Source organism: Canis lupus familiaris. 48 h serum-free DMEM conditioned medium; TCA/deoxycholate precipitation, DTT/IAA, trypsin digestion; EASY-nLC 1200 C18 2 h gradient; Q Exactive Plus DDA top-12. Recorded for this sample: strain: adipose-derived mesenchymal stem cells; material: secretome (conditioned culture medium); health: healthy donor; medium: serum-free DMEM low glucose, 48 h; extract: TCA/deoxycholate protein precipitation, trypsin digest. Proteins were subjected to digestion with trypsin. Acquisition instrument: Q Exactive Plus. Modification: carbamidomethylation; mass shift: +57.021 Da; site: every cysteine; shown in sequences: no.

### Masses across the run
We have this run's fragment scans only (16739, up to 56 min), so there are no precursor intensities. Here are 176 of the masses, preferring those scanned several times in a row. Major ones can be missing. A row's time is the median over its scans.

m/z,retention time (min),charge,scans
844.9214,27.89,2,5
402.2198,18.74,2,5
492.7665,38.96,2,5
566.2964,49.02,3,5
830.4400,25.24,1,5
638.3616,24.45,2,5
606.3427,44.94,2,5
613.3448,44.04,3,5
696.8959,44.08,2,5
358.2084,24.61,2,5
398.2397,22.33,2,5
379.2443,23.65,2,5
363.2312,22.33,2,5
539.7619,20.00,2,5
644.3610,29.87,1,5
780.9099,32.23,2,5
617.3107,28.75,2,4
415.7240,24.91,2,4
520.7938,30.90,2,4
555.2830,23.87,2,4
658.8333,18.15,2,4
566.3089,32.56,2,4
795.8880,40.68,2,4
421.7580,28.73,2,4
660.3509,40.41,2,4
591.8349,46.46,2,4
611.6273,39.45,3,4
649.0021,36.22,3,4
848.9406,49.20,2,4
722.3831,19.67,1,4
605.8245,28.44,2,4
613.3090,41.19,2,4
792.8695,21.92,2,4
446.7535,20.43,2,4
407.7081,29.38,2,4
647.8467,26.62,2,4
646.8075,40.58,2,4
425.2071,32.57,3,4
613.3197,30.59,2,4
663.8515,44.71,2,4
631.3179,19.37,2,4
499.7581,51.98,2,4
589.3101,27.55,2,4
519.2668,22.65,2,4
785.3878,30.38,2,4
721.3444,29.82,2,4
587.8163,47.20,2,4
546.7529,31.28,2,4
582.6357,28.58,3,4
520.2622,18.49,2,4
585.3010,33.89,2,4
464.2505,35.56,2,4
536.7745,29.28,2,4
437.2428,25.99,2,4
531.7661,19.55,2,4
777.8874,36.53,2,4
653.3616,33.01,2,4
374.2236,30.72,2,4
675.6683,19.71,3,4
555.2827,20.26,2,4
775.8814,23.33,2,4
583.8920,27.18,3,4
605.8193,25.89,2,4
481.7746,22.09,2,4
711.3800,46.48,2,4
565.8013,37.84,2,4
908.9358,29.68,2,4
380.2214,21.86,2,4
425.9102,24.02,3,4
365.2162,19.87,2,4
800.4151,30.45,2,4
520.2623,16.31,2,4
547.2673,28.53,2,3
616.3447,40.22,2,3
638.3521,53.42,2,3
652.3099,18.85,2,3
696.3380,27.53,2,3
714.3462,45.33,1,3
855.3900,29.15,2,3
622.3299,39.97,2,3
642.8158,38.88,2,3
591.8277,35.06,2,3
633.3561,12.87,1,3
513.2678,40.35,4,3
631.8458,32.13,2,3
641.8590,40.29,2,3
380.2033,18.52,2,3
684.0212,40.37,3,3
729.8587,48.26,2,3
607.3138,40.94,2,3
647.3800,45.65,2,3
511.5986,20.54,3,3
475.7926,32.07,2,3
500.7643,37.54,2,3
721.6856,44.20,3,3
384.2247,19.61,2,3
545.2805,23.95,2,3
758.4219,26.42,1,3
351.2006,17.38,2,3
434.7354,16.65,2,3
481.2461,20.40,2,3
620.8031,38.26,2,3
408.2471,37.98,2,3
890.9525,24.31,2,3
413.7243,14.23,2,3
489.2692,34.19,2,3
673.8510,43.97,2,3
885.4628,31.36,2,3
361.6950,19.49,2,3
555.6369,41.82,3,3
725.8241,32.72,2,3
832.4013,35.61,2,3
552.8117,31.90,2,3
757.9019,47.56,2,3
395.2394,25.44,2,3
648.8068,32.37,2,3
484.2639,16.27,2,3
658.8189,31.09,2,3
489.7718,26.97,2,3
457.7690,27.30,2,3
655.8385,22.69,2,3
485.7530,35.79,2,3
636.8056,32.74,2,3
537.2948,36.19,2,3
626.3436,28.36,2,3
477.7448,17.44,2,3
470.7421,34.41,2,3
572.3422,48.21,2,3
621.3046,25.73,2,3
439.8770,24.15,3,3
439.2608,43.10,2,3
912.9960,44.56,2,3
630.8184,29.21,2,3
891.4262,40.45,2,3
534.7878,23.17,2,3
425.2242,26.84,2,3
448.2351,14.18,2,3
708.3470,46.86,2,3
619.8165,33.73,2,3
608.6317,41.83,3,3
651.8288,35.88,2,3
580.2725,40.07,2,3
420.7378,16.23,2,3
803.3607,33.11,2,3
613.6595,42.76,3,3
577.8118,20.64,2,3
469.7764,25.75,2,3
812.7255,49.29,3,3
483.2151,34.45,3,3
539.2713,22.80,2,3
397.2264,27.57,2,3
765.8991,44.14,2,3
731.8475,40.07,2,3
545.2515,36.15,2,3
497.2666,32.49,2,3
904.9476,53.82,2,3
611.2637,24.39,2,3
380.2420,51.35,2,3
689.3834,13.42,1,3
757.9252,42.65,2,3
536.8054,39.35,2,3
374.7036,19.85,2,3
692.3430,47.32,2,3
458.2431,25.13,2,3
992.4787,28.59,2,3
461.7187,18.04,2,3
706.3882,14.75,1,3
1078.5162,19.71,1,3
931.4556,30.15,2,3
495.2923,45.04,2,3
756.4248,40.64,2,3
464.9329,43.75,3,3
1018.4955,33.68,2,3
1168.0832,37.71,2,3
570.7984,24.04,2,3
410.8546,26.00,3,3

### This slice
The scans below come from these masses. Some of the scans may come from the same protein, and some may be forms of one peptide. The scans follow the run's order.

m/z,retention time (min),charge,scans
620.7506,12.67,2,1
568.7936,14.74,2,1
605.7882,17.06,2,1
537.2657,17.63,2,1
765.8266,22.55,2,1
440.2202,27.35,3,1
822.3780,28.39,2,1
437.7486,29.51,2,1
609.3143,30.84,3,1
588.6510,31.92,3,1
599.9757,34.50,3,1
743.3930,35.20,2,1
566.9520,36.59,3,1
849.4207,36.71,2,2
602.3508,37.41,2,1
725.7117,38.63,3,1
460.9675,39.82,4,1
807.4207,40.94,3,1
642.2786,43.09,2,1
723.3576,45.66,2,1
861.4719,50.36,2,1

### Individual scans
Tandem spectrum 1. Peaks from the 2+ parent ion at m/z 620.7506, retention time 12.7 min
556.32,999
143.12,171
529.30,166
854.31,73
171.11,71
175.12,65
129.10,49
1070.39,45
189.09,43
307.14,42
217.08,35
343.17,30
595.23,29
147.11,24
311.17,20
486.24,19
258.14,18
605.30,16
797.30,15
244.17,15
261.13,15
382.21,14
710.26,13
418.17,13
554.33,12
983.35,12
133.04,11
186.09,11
Peptide: AVSEGSDCQCK (99%)
Fragment annotation: 147.11 (y1); 307.14 (y2); 595.23 (y4); 710.26 (y5); 797.30 (y6); 854.31 (y7); 983.35 (y8); 1070.39 (y9); 171.11 (b2); 258.14 (b3); 129.10 (y1-18); 418.17 (y3-17); 143.12 (a2); 133.04 (immonium C(cam))

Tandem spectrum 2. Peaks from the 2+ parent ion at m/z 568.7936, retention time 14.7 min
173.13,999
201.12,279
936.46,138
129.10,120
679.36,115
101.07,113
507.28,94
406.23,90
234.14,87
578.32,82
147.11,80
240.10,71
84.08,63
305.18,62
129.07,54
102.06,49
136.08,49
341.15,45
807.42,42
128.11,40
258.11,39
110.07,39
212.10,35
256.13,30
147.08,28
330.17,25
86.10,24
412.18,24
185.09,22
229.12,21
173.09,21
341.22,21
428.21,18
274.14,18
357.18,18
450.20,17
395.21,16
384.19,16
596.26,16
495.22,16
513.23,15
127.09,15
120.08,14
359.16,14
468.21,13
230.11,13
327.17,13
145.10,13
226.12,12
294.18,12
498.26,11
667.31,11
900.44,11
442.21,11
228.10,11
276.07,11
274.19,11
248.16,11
Peptide: TVEQTATTASK (99%)
Fragment annotation: 147.11 (y1); 234.14 (y2); 305.18 (y3); 406.23 (y4); 507.28 (y5); 578.32 (y6); 679.36 (y7); 807.42 (y8); 936.46 (y9); 201.12 (b2); 330.17 (b3); 129.10 (y1-18); 395.21 (y8-18^2); 173.13 (a2); 145.10 (TA-28 internal); 173.09 (TA internal); 212.10 (QT-18 internal); 229.12 (VE internal); 230.11 (QT internal); 240.10 (EQ-18 internal); 256.13 (TAT-18 internal); 258.11 (EQ internal); 274.14 (TAT internal); 341.15 (EQT-18 internal); 357.18 (VEQ internal); 359.16 (EQT internal); 84.08 (immonium K-17); 101.07 (immonium Q); 102.06 (immonium E)

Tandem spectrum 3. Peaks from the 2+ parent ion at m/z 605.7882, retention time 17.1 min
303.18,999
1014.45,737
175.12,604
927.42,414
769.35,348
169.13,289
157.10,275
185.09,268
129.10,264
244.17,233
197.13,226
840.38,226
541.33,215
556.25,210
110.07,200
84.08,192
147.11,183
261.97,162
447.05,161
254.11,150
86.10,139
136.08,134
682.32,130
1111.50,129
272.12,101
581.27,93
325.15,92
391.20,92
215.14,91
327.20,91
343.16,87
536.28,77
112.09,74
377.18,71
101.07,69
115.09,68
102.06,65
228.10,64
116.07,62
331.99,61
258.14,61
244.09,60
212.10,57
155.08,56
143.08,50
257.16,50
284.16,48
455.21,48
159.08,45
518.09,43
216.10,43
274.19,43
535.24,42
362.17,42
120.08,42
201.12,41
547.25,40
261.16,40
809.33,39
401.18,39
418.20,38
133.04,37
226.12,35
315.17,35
Peptide: VPSSASTYDQR (99%)
Fragment annotation: 175.12 (y1); 303.18 (y2); 418.20 (y3); 581.27 (y4); 682.32 (y5); 769.35 (y6); 840.38 (y7); 927.42 (y8); 1014.45 (y9); 1111.50 (y10); 556.25 (y10^2); 197.13 (b2); 284.16 (b3); 401.18 (y3-17); 455.21 (y8-18^2); 547.25 (y10-18^2); 169.13 (a2); 157.10 (PS-28 internal); 159.08 (SA internal); 185.09 (PS internal); 216.10 (DQ-28 internal); 244.09 (DQ internal); 254.11 (PSS-18 internal); 272.12 (PSS internal); 343.16 (PSSA internal); 101.07 (immonium Q); 112.09 (immonium R-17); 136.08 (immonium Y)

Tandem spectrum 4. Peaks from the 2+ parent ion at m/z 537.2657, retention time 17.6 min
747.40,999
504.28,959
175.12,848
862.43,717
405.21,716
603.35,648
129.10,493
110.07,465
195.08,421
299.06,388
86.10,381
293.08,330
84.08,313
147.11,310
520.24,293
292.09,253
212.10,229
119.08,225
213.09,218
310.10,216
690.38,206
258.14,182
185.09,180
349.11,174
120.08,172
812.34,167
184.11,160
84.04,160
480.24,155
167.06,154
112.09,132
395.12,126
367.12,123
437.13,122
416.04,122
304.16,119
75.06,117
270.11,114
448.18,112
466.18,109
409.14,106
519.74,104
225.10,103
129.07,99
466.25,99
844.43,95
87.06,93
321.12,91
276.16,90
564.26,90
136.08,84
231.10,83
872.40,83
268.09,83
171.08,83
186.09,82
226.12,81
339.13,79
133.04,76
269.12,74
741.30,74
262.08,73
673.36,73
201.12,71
Peptide: NPDGSVVTER (99%)
Fragment annotation: 175.12 (y1); 304.16 (y2); 405.21 (y3); 504.28 (y4); 603.35 (y5); 690.38 (y6); 747.40 (y7); 862.43 (y8); 480.24 (y9^2); 212.10 (b2); 195.08 (b2-17); 310.10 (b3-17); 367.12 (b4-17); 87.06 (a1); 184.11 (a2); 185.09 (PD-28 internal); 201.12 (VT internal); 213.09 (PD internal); 231.10 (TE internal); 270.11 (PDG internal); 84.04 (immonium E-18); 112.09 (immonium R-17)

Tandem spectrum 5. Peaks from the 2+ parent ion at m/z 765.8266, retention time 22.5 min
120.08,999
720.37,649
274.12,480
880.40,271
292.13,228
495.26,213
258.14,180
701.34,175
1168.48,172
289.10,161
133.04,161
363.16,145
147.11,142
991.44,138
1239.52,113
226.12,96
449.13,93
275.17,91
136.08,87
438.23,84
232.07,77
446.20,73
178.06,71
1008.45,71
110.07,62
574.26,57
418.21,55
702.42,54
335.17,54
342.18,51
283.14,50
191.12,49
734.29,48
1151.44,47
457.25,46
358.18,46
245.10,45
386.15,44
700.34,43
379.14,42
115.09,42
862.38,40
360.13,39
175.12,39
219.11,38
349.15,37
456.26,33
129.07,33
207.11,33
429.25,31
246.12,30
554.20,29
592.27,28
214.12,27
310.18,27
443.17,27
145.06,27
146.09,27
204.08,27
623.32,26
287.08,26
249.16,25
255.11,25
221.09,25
Peptide: GSFACQCPQGYQK (99%)
Fragment annotation: 147.11 (y1); 275.17 (y2); 438.23 (y3); 495.26 (y4); 623.32 (y5); 720.37 (y6); 880.40 (y7); 1008.45 (y8); 1168.48 (y9); 1239.52 (y10); 145.06 (b2); 292.13 (b3); 363.16 (b4); 258.14 (y2-17); 991.44 (y8-17); 274.12 (b3-18); 335.17 (a4); 191.12 (FA-28 internal); 204.08 (AC-28 internal); 219.11 (FA internal); 221.09 (GY internal); 226.12 (PQ internal); 232.07 (AC internal); 283.14 (PQG internal); 289.10 (CQ internal); 349.15 (QGY internal); 360.13 (ACQ internal); 379.14 (FAC internal); 386.15 (QCP internal); 443.17 (CPQG internal); 446.20 (PQGY internal); 449.13 (CQC internal); 574.26 (PQGYQ internal); 120.08 (immonium F); 133.04 (immonium C(cam)); 136.08 (immonium Y)

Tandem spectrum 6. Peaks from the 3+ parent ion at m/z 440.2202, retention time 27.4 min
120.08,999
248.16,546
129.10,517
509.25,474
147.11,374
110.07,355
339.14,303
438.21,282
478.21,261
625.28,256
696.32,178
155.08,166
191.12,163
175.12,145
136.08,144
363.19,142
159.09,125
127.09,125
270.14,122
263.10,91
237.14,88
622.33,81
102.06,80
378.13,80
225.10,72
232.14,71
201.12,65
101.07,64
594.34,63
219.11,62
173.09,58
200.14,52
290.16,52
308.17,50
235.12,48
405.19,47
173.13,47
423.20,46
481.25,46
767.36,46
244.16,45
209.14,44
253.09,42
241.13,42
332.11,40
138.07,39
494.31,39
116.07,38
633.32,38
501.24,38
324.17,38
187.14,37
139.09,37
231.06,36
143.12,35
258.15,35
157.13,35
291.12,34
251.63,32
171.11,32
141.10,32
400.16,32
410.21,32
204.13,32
Peptide: NSHVAIAFDDTK with an M+1 precursor (99%)
Fragment annotation: 147.11 (y1); 248.16 (y2); 363.19 (y3); 478.21 (y4); 625.28 (y5); 696.32 (y6); 339.14 (b3); 438.21 (b4); 509.25 (b5); 622.33 (b6); 129.10 (y1-18); 116.07 (y2-17^2); 173.09 (y3-18^2); 481.25 (y9-18^2); 410.21 (a4); 594.34 (a6); 143.12 (VA-28 internal); 171.11 (VA internal); 191.12 (AF-28 internal); 209.14 (HV-28 internal); 219.11 (AF internal); 225.10 (SH internal); 231.06 (DD internal); 237.14 (HV internal); 263.10 (FD internal); 308.17 (HVA internal); 324.17 (SHV internal); 332.11 (DDT internal); 378.13 (FDD internal); 110.07 (immonium H); 120.08 (immonium F)

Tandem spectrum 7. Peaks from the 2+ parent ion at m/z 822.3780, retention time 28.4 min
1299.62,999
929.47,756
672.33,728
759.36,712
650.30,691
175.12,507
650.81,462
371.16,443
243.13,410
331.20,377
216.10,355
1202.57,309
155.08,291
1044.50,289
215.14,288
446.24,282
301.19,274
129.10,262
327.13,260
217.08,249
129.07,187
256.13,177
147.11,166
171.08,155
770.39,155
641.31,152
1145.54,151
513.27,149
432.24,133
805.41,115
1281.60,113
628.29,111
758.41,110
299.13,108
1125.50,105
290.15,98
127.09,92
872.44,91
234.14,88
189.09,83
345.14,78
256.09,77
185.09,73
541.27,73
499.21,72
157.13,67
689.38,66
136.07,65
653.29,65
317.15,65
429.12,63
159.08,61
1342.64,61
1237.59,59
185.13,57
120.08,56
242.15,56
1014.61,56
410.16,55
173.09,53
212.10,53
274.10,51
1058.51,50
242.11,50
Peptide: GASEPGTDGLSPEGVDR (99%)
Fragment annotation: 175.12 (y1); 290.15 (y2); 446.24 (y4); 672.33 (y6); 759.36 (y7); 872.44 (y8); 929.47 (y9); 1044.50 (y10); 1145.54 (y11); 1202.57 (y12); 1299.62 (y13); 129.07 (b2); 216.10 (b3); 345.14 (b4); 499.21 (b6); 1281.60 (y13-18); 641.31 (y13-18^2); 327.13 (b4-18); 317.15 (a4); 127.09 (PG-28 internal); 155.08 (PG internal); 159.08 (AS internal); 185.09 (SP internal); 189.09 (SE-28 internal); 217.08 (SE internal); 256.09 (GTD-18 internal); 256.13 (PGT internal); 274.10 (GTD internal); 371.16 (SEPG internal); 541.27 (PGTDGL internal)

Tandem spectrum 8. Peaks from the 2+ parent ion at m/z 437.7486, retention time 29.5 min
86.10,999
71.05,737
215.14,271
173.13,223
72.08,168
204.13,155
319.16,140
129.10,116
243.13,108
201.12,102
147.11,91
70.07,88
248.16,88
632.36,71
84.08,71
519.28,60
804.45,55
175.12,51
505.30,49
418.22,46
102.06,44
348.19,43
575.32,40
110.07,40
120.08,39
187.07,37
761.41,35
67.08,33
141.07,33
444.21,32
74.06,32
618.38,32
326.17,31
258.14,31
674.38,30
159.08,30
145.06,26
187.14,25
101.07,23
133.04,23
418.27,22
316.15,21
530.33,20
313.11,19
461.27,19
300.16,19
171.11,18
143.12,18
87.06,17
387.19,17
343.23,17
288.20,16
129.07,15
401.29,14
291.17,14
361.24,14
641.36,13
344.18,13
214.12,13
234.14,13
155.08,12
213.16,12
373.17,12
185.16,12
Peptide: IELTVDGK (85%); alternatively none of these (15%)
Fragment annotation: 147.11 (y1); 204.13 (y2); 319.16 (y3); 519.28 (y5); 632.36 (y6); 761.41 (y7); 243.13 (b2); 129.10 (y1-18); 215.14 (a2); 173.13 (TV-28 internal); 201.12 (TV internal); 316.15 (TVD internal); 326.17 (ELT-18 internal); 344.18 (ELT internal); 373.17 (TVDG internal); 72.08 (immonium V); 74.06 (immonium T); 84.08 (immonium K-17); 86.10 (immonium L/I); 102.06 (immonium E)

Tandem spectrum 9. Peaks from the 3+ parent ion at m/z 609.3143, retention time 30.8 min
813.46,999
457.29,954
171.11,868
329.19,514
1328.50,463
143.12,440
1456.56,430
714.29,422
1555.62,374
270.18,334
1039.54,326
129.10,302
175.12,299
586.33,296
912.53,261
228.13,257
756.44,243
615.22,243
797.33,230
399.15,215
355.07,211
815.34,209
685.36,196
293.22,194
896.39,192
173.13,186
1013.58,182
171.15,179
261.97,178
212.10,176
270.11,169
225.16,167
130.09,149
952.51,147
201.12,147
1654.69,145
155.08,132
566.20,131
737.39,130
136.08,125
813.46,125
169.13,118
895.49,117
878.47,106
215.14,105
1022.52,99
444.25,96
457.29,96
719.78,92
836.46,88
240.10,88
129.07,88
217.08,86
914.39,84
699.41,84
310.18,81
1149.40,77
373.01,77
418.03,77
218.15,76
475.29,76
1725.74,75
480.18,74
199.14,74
Peptide: VPGDESEVTVGGLEPGRK (90%)
Fragment annotation: 457.29 (y4); 586.33 (y5); 699.41 (y6); 756.44 (y7); 813.46 (y8); 912.53 (y9); 1013.58 (y10); 714.29 (b7); 129.10 (y1-18); 130.09 (y1-17); 896.39 (b9-18); 169.13 (a2); 228.13 (GGL internal); 270.11 (PGD internal); 399.15 (PGDE internal); 615.22 (PGDESE internal)

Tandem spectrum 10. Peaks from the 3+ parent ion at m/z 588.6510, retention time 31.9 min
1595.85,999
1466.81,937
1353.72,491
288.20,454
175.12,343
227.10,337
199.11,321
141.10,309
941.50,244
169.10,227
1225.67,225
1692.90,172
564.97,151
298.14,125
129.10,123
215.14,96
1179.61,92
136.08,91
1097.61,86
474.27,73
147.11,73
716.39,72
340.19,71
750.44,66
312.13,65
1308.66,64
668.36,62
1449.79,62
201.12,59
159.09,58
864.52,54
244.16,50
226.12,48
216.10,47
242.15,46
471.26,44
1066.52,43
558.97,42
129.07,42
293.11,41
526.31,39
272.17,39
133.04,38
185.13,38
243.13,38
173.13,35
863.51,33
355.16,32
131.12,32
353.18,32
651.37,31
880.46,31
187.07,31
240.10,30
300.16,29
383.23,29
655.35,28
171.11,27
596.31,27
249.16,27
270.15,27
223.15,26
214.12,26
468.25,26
Peptide: APELQQRPQELGELR (99%)
Fragment annotation: 175.12 (y1); 288.20 (y2); 474.27 (y4); 716.39 (y6); 941.50 (y8); 471.26 (y8^2); 1097.61 (y9); 1225.67 (y10); 1353.72 (y11); 1466.81 (y12); 1595.85 (y13); 1692.90 (y14); 564.97 (y14^3); 169.10 (b2); 298.14 (b3); 668.36 (y11-18^2); 1449.79 (y12-17); 141.10 (a2); 270.15 (a3); 171.11 (LG internal); 187.07 (GE internal); 199.11 (PE-28 internal); 215.14 (EL-28 internal); 226.12 (PQ internal); 227.10 (PE internal); 242.15 (LQ internal); 243.13 (EL internal); 300.16 (ELG internal); 340.19 (PEL internal); 355.16 (PQE internal); 468.25 (PELQ internal); 526.31 (LQQR internal)

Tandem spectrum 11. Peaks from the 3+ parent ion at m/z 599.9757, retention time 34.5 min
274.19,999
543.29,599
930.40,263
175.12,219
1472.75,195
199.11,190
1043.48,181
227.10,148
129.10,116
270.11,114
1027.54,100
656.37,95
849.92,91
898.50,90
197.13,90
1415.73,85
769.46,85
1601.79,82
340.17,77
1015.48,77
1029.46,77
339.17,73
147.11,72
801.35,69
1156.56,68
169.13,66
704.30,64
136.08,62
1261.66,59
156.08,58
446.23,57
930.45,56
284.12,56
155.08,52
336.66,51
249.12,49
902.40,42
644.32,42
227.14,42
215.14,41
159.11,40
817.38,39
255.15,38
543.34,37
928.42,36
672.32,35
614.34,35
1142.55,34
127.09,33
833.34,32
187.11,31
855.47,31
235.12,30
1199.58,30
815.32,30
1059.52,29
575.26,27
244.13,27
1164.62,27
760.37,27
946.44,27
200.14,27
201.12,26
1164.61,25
Peptide: VPEGPGPHEELLPGDVR (99%)
Fragment annotation: 175.12 (y1); 274.19 (y2); 446.23 (y4); 543.29 (y5); 656.37 (y6); 769.46 (y7); 898.50 (y8); 1027.54 (y9); 1164.61 (y10); 1261.66 (y11); 1415.73 (y13); 1472.75 (y14); 1601.79 (y15); 849.92 (y16^2); 197.13 (b2); 1029.46 (b10); 1142.55 (b11); 169.13 (a2); 127.09 (GP-28 internal); 155.08 (GP internal); 199.11 (PE-28 internal); 227.10 (PE internal); 235.12 (PH internal); 270.11 (PGD internal); 284.12 (PEG internal)

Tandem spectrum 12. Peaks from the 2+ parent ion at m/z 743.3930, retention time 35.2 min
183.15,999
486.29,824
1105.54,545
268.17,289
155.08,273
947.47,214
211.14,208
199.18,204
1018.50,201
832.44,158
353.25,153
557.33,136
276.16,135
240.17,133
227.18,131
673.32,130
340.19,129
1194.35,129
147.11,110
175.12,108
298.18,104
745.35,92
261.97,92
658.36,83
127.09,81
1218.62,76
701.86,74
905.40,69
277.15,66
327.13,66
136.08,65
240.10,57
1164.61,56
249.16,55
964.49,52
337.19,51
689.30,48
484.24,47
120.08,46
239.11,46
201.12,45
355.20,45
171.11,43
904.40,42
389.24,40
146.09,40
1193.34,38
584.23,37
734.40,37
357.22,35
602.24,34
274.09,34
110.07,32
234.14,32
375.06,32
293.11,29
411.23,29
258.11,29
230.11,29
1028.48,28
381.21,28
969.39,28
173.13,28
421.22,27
Peptide: LGPISADSSTAPLEK (99%)
Fragment annotation: 147.11 (y1); 276.16 (y2); 389.24 (y3); 486.29 (y4); 557.33 (y5); 832.44 (y8); 947.47 (y9); 1018.50 (y10); 1105.54 (y11); 1218.62 (y12); 171.11 (b2); 268.17 (b3); 240.17 (a3); 298.18 (PIS internal); 340.19 (PLE internal); 355.20 (GPIS internal); 411.23 (APLE internal); 484.24 (PISAD internal)

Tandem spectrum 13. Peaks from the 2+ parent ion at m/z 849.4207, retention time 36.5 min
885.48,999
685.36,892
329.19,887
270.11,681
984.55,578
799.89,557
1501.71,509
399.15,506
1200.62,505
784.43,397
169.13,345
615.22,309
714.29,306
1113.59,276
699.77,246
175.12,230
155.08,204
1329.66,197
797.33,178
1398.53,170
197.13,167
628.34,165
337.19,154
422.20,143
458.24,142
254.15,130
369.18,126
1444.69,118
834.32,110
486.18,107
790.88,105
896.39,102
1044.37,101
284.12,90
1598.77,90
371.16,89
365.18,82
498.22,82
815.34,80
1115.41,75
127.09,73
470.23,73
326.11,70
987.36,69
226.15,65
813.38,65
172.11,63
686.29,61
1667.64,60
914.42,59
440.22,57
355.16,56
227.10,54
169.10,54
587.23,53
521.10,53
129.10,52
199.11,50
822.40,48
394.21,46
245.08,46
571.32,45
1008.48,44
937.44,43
Against scan 9, the neutral mass is about 128.09 Da lighter. The peaks in common include that scan's b7. Moved by the same mass: scan 9's y4 to 329.19 (y3 here), y5 to 458.24 (y4 here), y6 to 571.32 (y5 here), y7 to 628.34 (y6 here), y8 to 685.36 (y7 here).
Peptide: VPGDESEVTVGGLEPGR (99%)
Fragment annotation: 175.12 (y1); 329.19 (y3); 458.24 (y4); 571.32 (y5); 628.34 (y6); 685.36 (y7); 784.43 (y8); 885.48 (y9); 984.55 (y10); 1113.59 (y11); 1200.62 (y12); 1329.66 (y13); 1444.69 (y14); 1501.71 (y15); 1598.77 (y16); 799.89 (y16^2); 197.13 (b2); 254.15 (b3); 369.18 (b4); 498.22 (b5); 714.29 (b7); 914.42 (b9); 790.88 (y16-18^2); 896.39 (b9-18); 169.13 (a2); 226.15 (a3); 470.23 (a5); 127.09 (PG-28 internal); 155.08 (PG internal); 199.11 (EP-28 internal); 227.10 (EP internal); 245.08 (DE internal); 270.11 (PGD internal); 284.12 (EPG internal); 399.15 (PGDE internal); 486.18 (PGDES internal); 615.22 (PGDESE internal)

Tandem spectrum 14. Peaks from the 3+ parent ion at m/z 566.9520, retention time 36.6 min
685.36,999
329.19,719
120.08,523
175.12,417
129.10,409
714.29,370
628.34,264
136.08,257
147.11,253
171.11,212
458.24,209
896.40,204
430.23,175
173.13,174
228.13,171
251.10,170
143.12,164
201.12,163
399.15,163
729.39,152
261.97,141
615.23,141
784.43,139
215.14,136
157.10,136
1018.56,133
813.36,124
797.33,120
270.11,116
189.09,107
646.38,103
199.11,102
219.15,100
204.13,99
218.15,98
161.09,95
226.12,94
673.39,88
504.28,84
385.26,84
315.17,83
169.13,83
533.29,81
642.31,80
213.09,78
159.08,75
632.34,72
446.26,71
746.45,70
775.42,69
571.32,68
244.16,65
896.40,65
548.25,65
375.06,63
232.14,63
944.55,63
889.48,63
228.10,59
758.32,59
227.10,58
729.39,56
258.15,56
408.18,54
Peptide: VPGDESEVTVGGLEPGR with an M+1 precursor (99%)
Fragment annotation: 175.12 (y1); 232.14 (y2); 329.19 (y3); 458.24 (y4); 571.32 (y5); 628.34 (y6); 685.36 (y7); 784.43 (y8); 714.29 (b7); 813.36 (b8); 896.40 (b9-18); 169.13 (a2); 228.13 (GGL internal); 258.15 (TVG internal); 270.11 (PGD internal); 315.17 (TVGG internal); 399.15 (PGDE internal); 615.23 (PGDESE internal)

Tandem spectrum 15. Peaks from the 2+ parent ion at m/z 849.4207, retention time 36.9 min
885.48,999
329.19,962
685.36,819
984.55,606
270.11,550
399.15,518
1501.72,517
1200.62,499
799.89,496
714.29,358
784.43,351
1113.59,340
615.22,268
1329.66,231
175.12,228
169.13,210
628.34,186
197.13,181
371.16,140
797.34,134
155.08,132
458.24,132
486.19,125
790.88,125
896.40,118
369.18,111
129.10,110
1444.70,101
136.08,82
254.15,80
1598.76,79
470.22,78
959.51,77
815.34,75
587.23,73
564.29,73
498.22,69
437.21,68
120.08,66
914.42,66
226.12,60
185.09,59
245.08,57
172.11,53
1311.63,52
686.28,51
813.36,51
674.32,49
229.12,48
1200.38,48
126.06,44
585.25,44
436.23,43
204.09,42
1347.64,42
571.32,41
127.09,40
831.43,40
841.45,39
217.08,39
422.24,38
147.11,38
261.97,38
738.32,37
The same precursor as scan 13 and at about the same time. Shared peaks include scan 13's y10, y11, y12, y13, y14, y15, y16 and y16^2.
Peptide: VPGDESEVTVGGLEPGR (99%)
Fragment annotation: 175.12 (y1); 329.19 (y3); 458.24 (y4); 571.32 (y5); 628.34 (y6); 685.36 (y7); 784.43 (y8); 885.48 (y9); 984.55 (y10); 1113.59 (y11); 1200.62 (y12); 1329.66 (y13); 1444.70 (y14); 1501.72 (y15); 1598.76 (y16); 799.89 (y16^2); 197.13 (b2); 254.15 (b3); 369.18 (b4); 498.22 (b5); 585.25 (b6); 714.29 (b7); 813.36 (b8); 914.42 (b9); 790.88 (y16-18^2); 896.40 (b9-18); 169.13 (a2); 470.22 (a5); 127.09 (PG-28 internal); 155.08 (PG internal); 217.08 (ES internal); 229.12 (EV internal); 245.08 (DE internal); 270.11 (PGD internal); 399.15 (PGDE internal); 486.19 (PGDES internal); 615.22 (PGDESE internal)

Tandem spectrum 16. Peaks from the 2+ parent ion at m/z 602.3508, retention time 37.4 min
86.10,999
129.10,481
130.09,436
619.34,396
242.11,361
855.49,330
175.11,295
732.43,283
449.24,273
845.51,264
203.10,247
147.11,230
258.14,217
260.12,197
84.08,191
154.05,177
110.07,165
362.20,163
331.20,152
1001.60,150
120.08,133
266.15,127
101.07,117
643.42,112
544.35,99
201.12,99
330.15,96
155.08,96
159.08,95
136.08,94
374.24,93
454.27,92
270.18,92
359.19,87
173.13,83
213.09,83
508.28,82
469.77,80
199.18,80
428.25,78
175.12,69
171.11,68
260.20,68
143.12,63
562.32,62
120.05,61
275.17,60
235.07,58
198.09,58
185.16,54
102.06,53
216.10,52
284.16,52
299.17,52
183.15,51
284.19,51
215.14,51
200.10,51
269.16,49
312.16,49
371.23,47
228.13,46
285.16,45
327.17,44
Peptide: TTGVLLGISSQK (99%)
Fragment annotation: 147.11 (y1); 275.17 (y2); 362.20 (y3); 449.24 (y4); 562.32 (y5); 619.34 (y6); 732.43 (y7); 845.51 (y8); 1001.60 (y10); 203.10 (b2); 260.12 (b3); 359.19 (b4); 129.10 (y1-18); 130.09 (y1-17); 258.14 (y2-17); 242.11 (b3-18); 454.27 (b5-18); 175.11 (a2); 331.20 (a4); 143.12 (LG-28 internal); 159.08 (TG internal); 171.11 (LG internal); 173.13 (IS-28 internal); 198.09 (SQ-18 internal); 201.12 (IS internal); 216.10 (SQ internal); 270.18 (GVL internal); 371.23 (TGVL internal); 84.08 (immonium K-17); 86.10 (immonium L/I); 101.07 (immonium Q)

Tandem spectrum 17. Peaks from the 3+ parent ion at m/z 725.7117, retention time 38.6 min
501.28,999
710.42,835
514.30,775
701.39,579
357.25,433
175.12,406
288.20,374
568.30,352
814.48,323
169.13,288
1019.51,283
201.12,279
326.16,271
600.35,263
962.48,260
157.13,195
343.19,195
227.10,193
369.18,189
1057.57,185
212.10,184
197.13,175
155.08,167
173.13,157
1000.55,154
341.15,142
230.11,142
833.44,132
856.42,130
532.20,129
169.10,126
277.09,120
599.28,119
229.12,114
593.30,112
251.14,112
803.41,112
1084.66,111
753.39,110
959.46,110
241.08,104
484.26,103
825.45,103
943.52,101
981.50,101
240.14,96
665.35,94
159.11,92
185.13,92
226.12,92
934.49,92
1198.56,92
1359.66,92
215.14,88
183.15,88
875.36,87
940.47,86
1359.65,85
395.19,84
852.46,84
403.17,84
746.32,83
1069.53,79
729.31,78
Peptide: WRPQPPAEGPGGELTVPGTAR with an M+2 precursor (99%)
Fragment annotation: 175.12 (y1); 501.28 (y5); 251.14 (y5^2); 600.35 (y6); 701.39 (y7); 814.48 (y8); 943.52 (y9); 1000.55 (y10); 1057.57 (y11); 803.41 (y17^2); 343.19 (b2); 568.30 (b4); 665.35 (b5); 833.44 (b7); 962.48 (b8); 1019.51 (b9); 1359.65 (b13); 484.26 (y5-17); 326.16 (b2-17); 934.49 (a8); 155.08 (GP internal); 169.10 (PA internal); 169.13 (VP-28 internal); 173.13 (TV-28 internal); 197.13 (VP internal); 201.12 (TV internal); 212.10 (GPG internal); 215.14 (LT internal); 226.12 (PQ internal); 230.11 (GTA internal); 341.15 (EGPG internal); 395.19 (PPAE internal)

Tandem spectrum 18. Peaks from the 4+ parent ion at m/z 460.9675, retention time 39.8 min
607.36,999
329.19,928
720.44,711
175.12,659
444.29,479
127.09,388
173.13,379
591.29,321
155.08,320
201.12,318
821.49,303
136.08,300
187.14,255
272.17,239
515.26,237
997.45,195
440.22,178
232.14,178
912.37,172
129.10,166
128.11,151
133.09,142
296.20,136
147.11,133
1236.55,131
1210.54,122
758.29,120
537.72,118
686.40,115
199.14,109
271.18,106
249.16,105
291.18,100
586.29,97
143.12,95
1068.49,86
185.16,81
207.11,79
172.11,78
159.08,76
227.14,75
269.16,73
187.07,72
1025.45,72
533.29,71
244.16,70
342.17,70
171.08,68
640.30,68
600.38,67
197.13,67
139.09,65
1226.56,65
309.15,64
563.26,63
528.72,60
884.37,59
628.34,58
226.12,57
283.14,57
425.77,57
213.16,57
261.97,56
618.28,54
Peptide: none found

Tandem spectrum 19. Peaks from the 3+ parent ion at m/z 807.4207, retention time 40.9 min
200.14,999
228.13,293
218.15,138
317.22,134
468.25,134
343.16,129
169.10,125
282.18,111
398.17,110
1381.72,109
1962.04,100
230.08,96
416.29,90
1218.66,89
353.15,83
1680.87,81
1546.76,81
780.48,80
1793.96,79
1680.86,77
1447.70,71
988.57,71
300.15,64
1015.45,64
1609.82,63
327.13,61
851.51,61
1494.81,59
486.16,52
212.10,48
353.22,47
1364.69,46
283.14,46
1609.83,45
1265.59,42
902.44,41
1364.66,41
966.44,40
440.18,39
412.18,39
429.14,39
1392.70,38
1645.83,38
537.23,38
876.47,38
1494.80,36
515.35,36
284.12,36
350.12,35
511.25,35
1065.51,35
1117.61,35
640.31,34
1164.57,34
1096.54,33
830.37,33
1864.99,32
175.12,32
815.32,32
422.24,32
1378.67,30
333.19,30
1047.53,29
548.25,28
Peptide: no reliable match

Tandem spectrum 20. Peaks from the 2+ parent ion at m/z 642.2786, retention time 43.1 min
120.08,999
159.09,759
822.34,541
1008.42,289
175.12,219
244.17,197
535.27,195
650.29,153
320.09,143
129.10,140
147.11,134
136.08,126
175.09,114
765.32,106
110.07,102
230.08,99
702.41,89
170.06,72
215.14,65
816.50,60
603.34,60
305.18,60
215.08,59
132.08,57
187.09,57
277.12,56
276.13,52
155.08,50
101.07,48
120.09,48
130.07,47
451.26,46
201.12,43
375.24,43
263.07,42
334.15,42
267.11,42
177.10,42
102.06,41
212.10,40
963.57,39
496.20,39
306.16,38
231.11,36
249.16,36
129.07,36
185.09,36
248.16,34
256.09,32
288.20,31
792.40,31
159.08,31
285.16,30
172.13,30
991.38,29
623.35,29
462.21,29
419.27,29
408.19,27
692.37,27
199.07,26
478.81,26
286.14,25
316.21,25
Peptide: AGFWGDDCSLR (99%)
Fragment annotation: 175.12 (y1); 288.20 (y2); 375.24 (y3); 535.27 (y4); 650.29 (y5); 765.32 (y6); 822.34 (y7); 1008.42 (y8); 129.07 (b2); 276.13 (b3); 462.21 (b4); 496.20 (y8-17^2); 101.07 (a2); 201.12 (SL internal); 306.16 (FW-28 internal); 334.15 (FW internal); 120.08 (immonium F); 159.09 (immonium W)
Probably co-isolated: GDM(+15.99)FLVANLGTK (2+), giving 147.11 (y1); 248.16 (y2); 305.18 (y3); 320.09 (b3); 603.34 (y6); 702.41 (y7)

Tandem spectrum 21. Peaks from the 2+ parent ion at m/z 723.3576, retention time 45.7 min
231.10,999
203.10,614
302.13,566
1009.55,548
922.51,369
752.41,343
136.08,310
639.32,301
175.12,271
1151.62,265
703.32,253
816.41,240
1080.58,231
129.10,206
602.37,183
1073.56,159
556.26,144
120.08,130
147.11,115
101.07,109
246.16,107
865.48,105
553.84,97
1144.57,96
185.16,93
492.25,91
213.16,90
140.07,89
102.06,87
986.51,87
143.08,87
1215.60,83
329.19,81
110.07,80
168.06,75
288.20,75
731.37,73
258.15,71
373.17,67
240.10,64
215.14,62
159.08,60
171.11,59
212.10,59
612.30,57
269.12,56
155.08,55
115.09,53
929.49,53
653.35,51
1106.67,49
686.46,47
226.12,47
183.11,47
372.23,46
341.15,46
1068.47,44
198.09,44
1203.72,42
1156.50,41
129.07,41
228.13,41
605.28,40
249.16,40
Peptide: TEAASGLLFYM(+15.99)AR (99%)
Fragment annotation: 175.12 (y1); 246.16 (y2); 556.26 (y4); 703.32 (y5); 816.41 (y6); 929.49 (y7); 986.51 (y8); 1073.56 (y9); 1144.57 (y10); 1215.60 (y11); 231.10 (b2); 302.13 (b3); 373.17 (b4); 329.19 (y3-64); 492.25 (y4-64); 639.32 (y5-64); 752.41 (y6-64); 922.51 (y8-64); 1009.55 (y9-64); 1080.58 (y10-64); 1151.62 (y11-64); 612.30 (b7-18); 203.10 (a2); 115.09 (AA-28 internal); 143.08 (AA internal); 159.08 (AS internal); 171.11 (GL internal); 258.15 (SGL internal); 102.06 (immonium E); 120.08 (immonium F); 136.08 (immonium Y)

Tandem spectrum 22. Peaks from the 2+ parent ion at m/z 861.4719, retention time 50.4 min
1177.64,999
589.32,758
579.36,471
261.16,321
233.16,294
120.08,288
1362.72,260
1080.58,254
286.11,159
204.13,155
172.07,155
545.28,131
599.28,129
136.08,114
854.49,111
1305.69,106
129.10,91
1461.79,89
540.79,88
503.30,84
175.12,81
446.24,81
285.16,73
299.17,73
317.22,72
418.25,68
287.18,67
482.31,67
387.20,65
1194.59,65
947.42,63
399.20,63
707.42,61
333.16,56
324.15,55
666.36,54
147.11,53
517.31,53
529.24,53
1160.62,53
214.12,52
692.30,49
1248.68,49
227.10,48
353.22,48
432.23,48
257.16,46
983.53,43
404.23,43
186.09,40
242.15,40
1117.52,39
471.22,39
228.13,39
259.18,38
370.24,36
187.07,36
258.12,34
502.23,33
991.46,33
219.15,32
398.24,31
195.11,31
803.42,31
Peptide: LFVGGAPPEFQPPPLR (99%)
Fragment annotation: 175.12 (y1); 482.31 (y4); 579.36 (y5); 707.42 (y6); 854.49 (y7); 983.53 (y8); 1080.58 (y9); 540.79 (y9^2); 1177.64 (y10); 589.32 (y10^2); 1248.68 (y11); 1305.69 (y12); 1362.72 (y13); 1461.79 (y14); 261.16 (b2); 1160.62 (y10-17); 233.16 (a2); 186.09 (GGA internal); 195.11 (PP internal); 214.12 (VGG internal); 227.10 (PE internal); 285.16 (VGGA internal); 324.15 (PPE internal); 471.22 (PPEF internal); 502.23 (PEFQ internal); 599.28 (PPEFQ internal); 120.08 (immonium F)
Probably co-isolated: NGNLQYDLHYWLGK (2+), giving 147.11 (y1); 172.07 (b2); 204.13 (y2); 286.11 (b3); 317.22 (y3); 399.20 (b4); 503.30 (y4); 666.36 (y5); 803.42 (y6); 1194.59 (y9)

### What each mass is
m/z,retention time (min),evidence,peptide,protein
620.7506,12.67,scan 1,AVSEGSDCQCK,Olfactomedin like 2B (A0A8C0SAP4)
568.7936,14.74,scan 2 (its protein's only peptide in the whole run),TVEQTATTASK,U1 small nuclear ribonucleoprotein A (A0A8C0PKY1) (rests on one peptide)
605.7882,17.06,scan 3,VPSSASTYDQR,TNXB
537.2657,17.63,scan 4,NPDGSVVTER,Pyridoxal kinase (A0A8C0RTY0)
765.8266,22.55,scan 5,GSFACQCPQGYQK,EFEMP1
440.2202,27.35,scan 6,NSHVAIAFDDTK with an M+1 precursor,LAMA2
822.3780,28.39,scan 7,GASEPGTDGLSPEGVDR,TNXB
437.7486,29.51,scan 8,IELTVDGK,LAMA2
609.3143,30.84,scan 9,VPGDESEVTVGGLEPGRK,TNXB
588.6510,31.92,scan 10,APELQQRPQELGELR,TNXB
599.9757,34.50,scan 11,VPEGPGPHEELLPGDVR,TNXB
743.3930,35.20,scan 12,LGPISADSSTAPLEK,TNXB
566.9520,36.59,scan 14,VPGDESEVTVGGLEPGR with an M+1 precursor,TNXB
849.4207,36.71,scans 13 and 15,VPGDESEVTVGGLEPGR,TNXB
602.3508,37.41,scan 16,TTGVLLGISSQK,LAMA2
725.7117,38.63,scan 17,WRPQPPAEGPGGELTVPGTAR with an M+2 precursor,TNXB
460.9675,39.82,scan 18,unknown,-
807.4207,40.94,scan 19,unknown,-
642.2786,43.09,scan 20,AGFWGDDCSLR,TNXB
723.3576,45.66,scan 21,TEAASGLLFYM(+15.99)AR,LAMA2
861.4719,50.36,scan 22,LFVGGAPPEFQPPPLR,LAMA2

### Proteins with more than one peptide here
- Scans 3, 7, 9, 10, 11, 12, 13, 14, 15, 17 and 20: 9 peptides of Tenascin XB (TNXB, A0A8P0S6X1). These scans cover residues 234-244, 795-805, 1066-1082, 1120-1140, 1202-1216, 1246-1262, 1675-1692 and 2021-2035 of its 2837 residues.
- Scans 6, 8, 16, 21 and 22: 5 peptides of Laminin subunit alpha-2 (LAMA2, A0A8I3RRA4). These scans cover residues 2657-2672, 2768-2779, 2792-2804, 2970-2981 and 3034-3041 of its 3119 residues.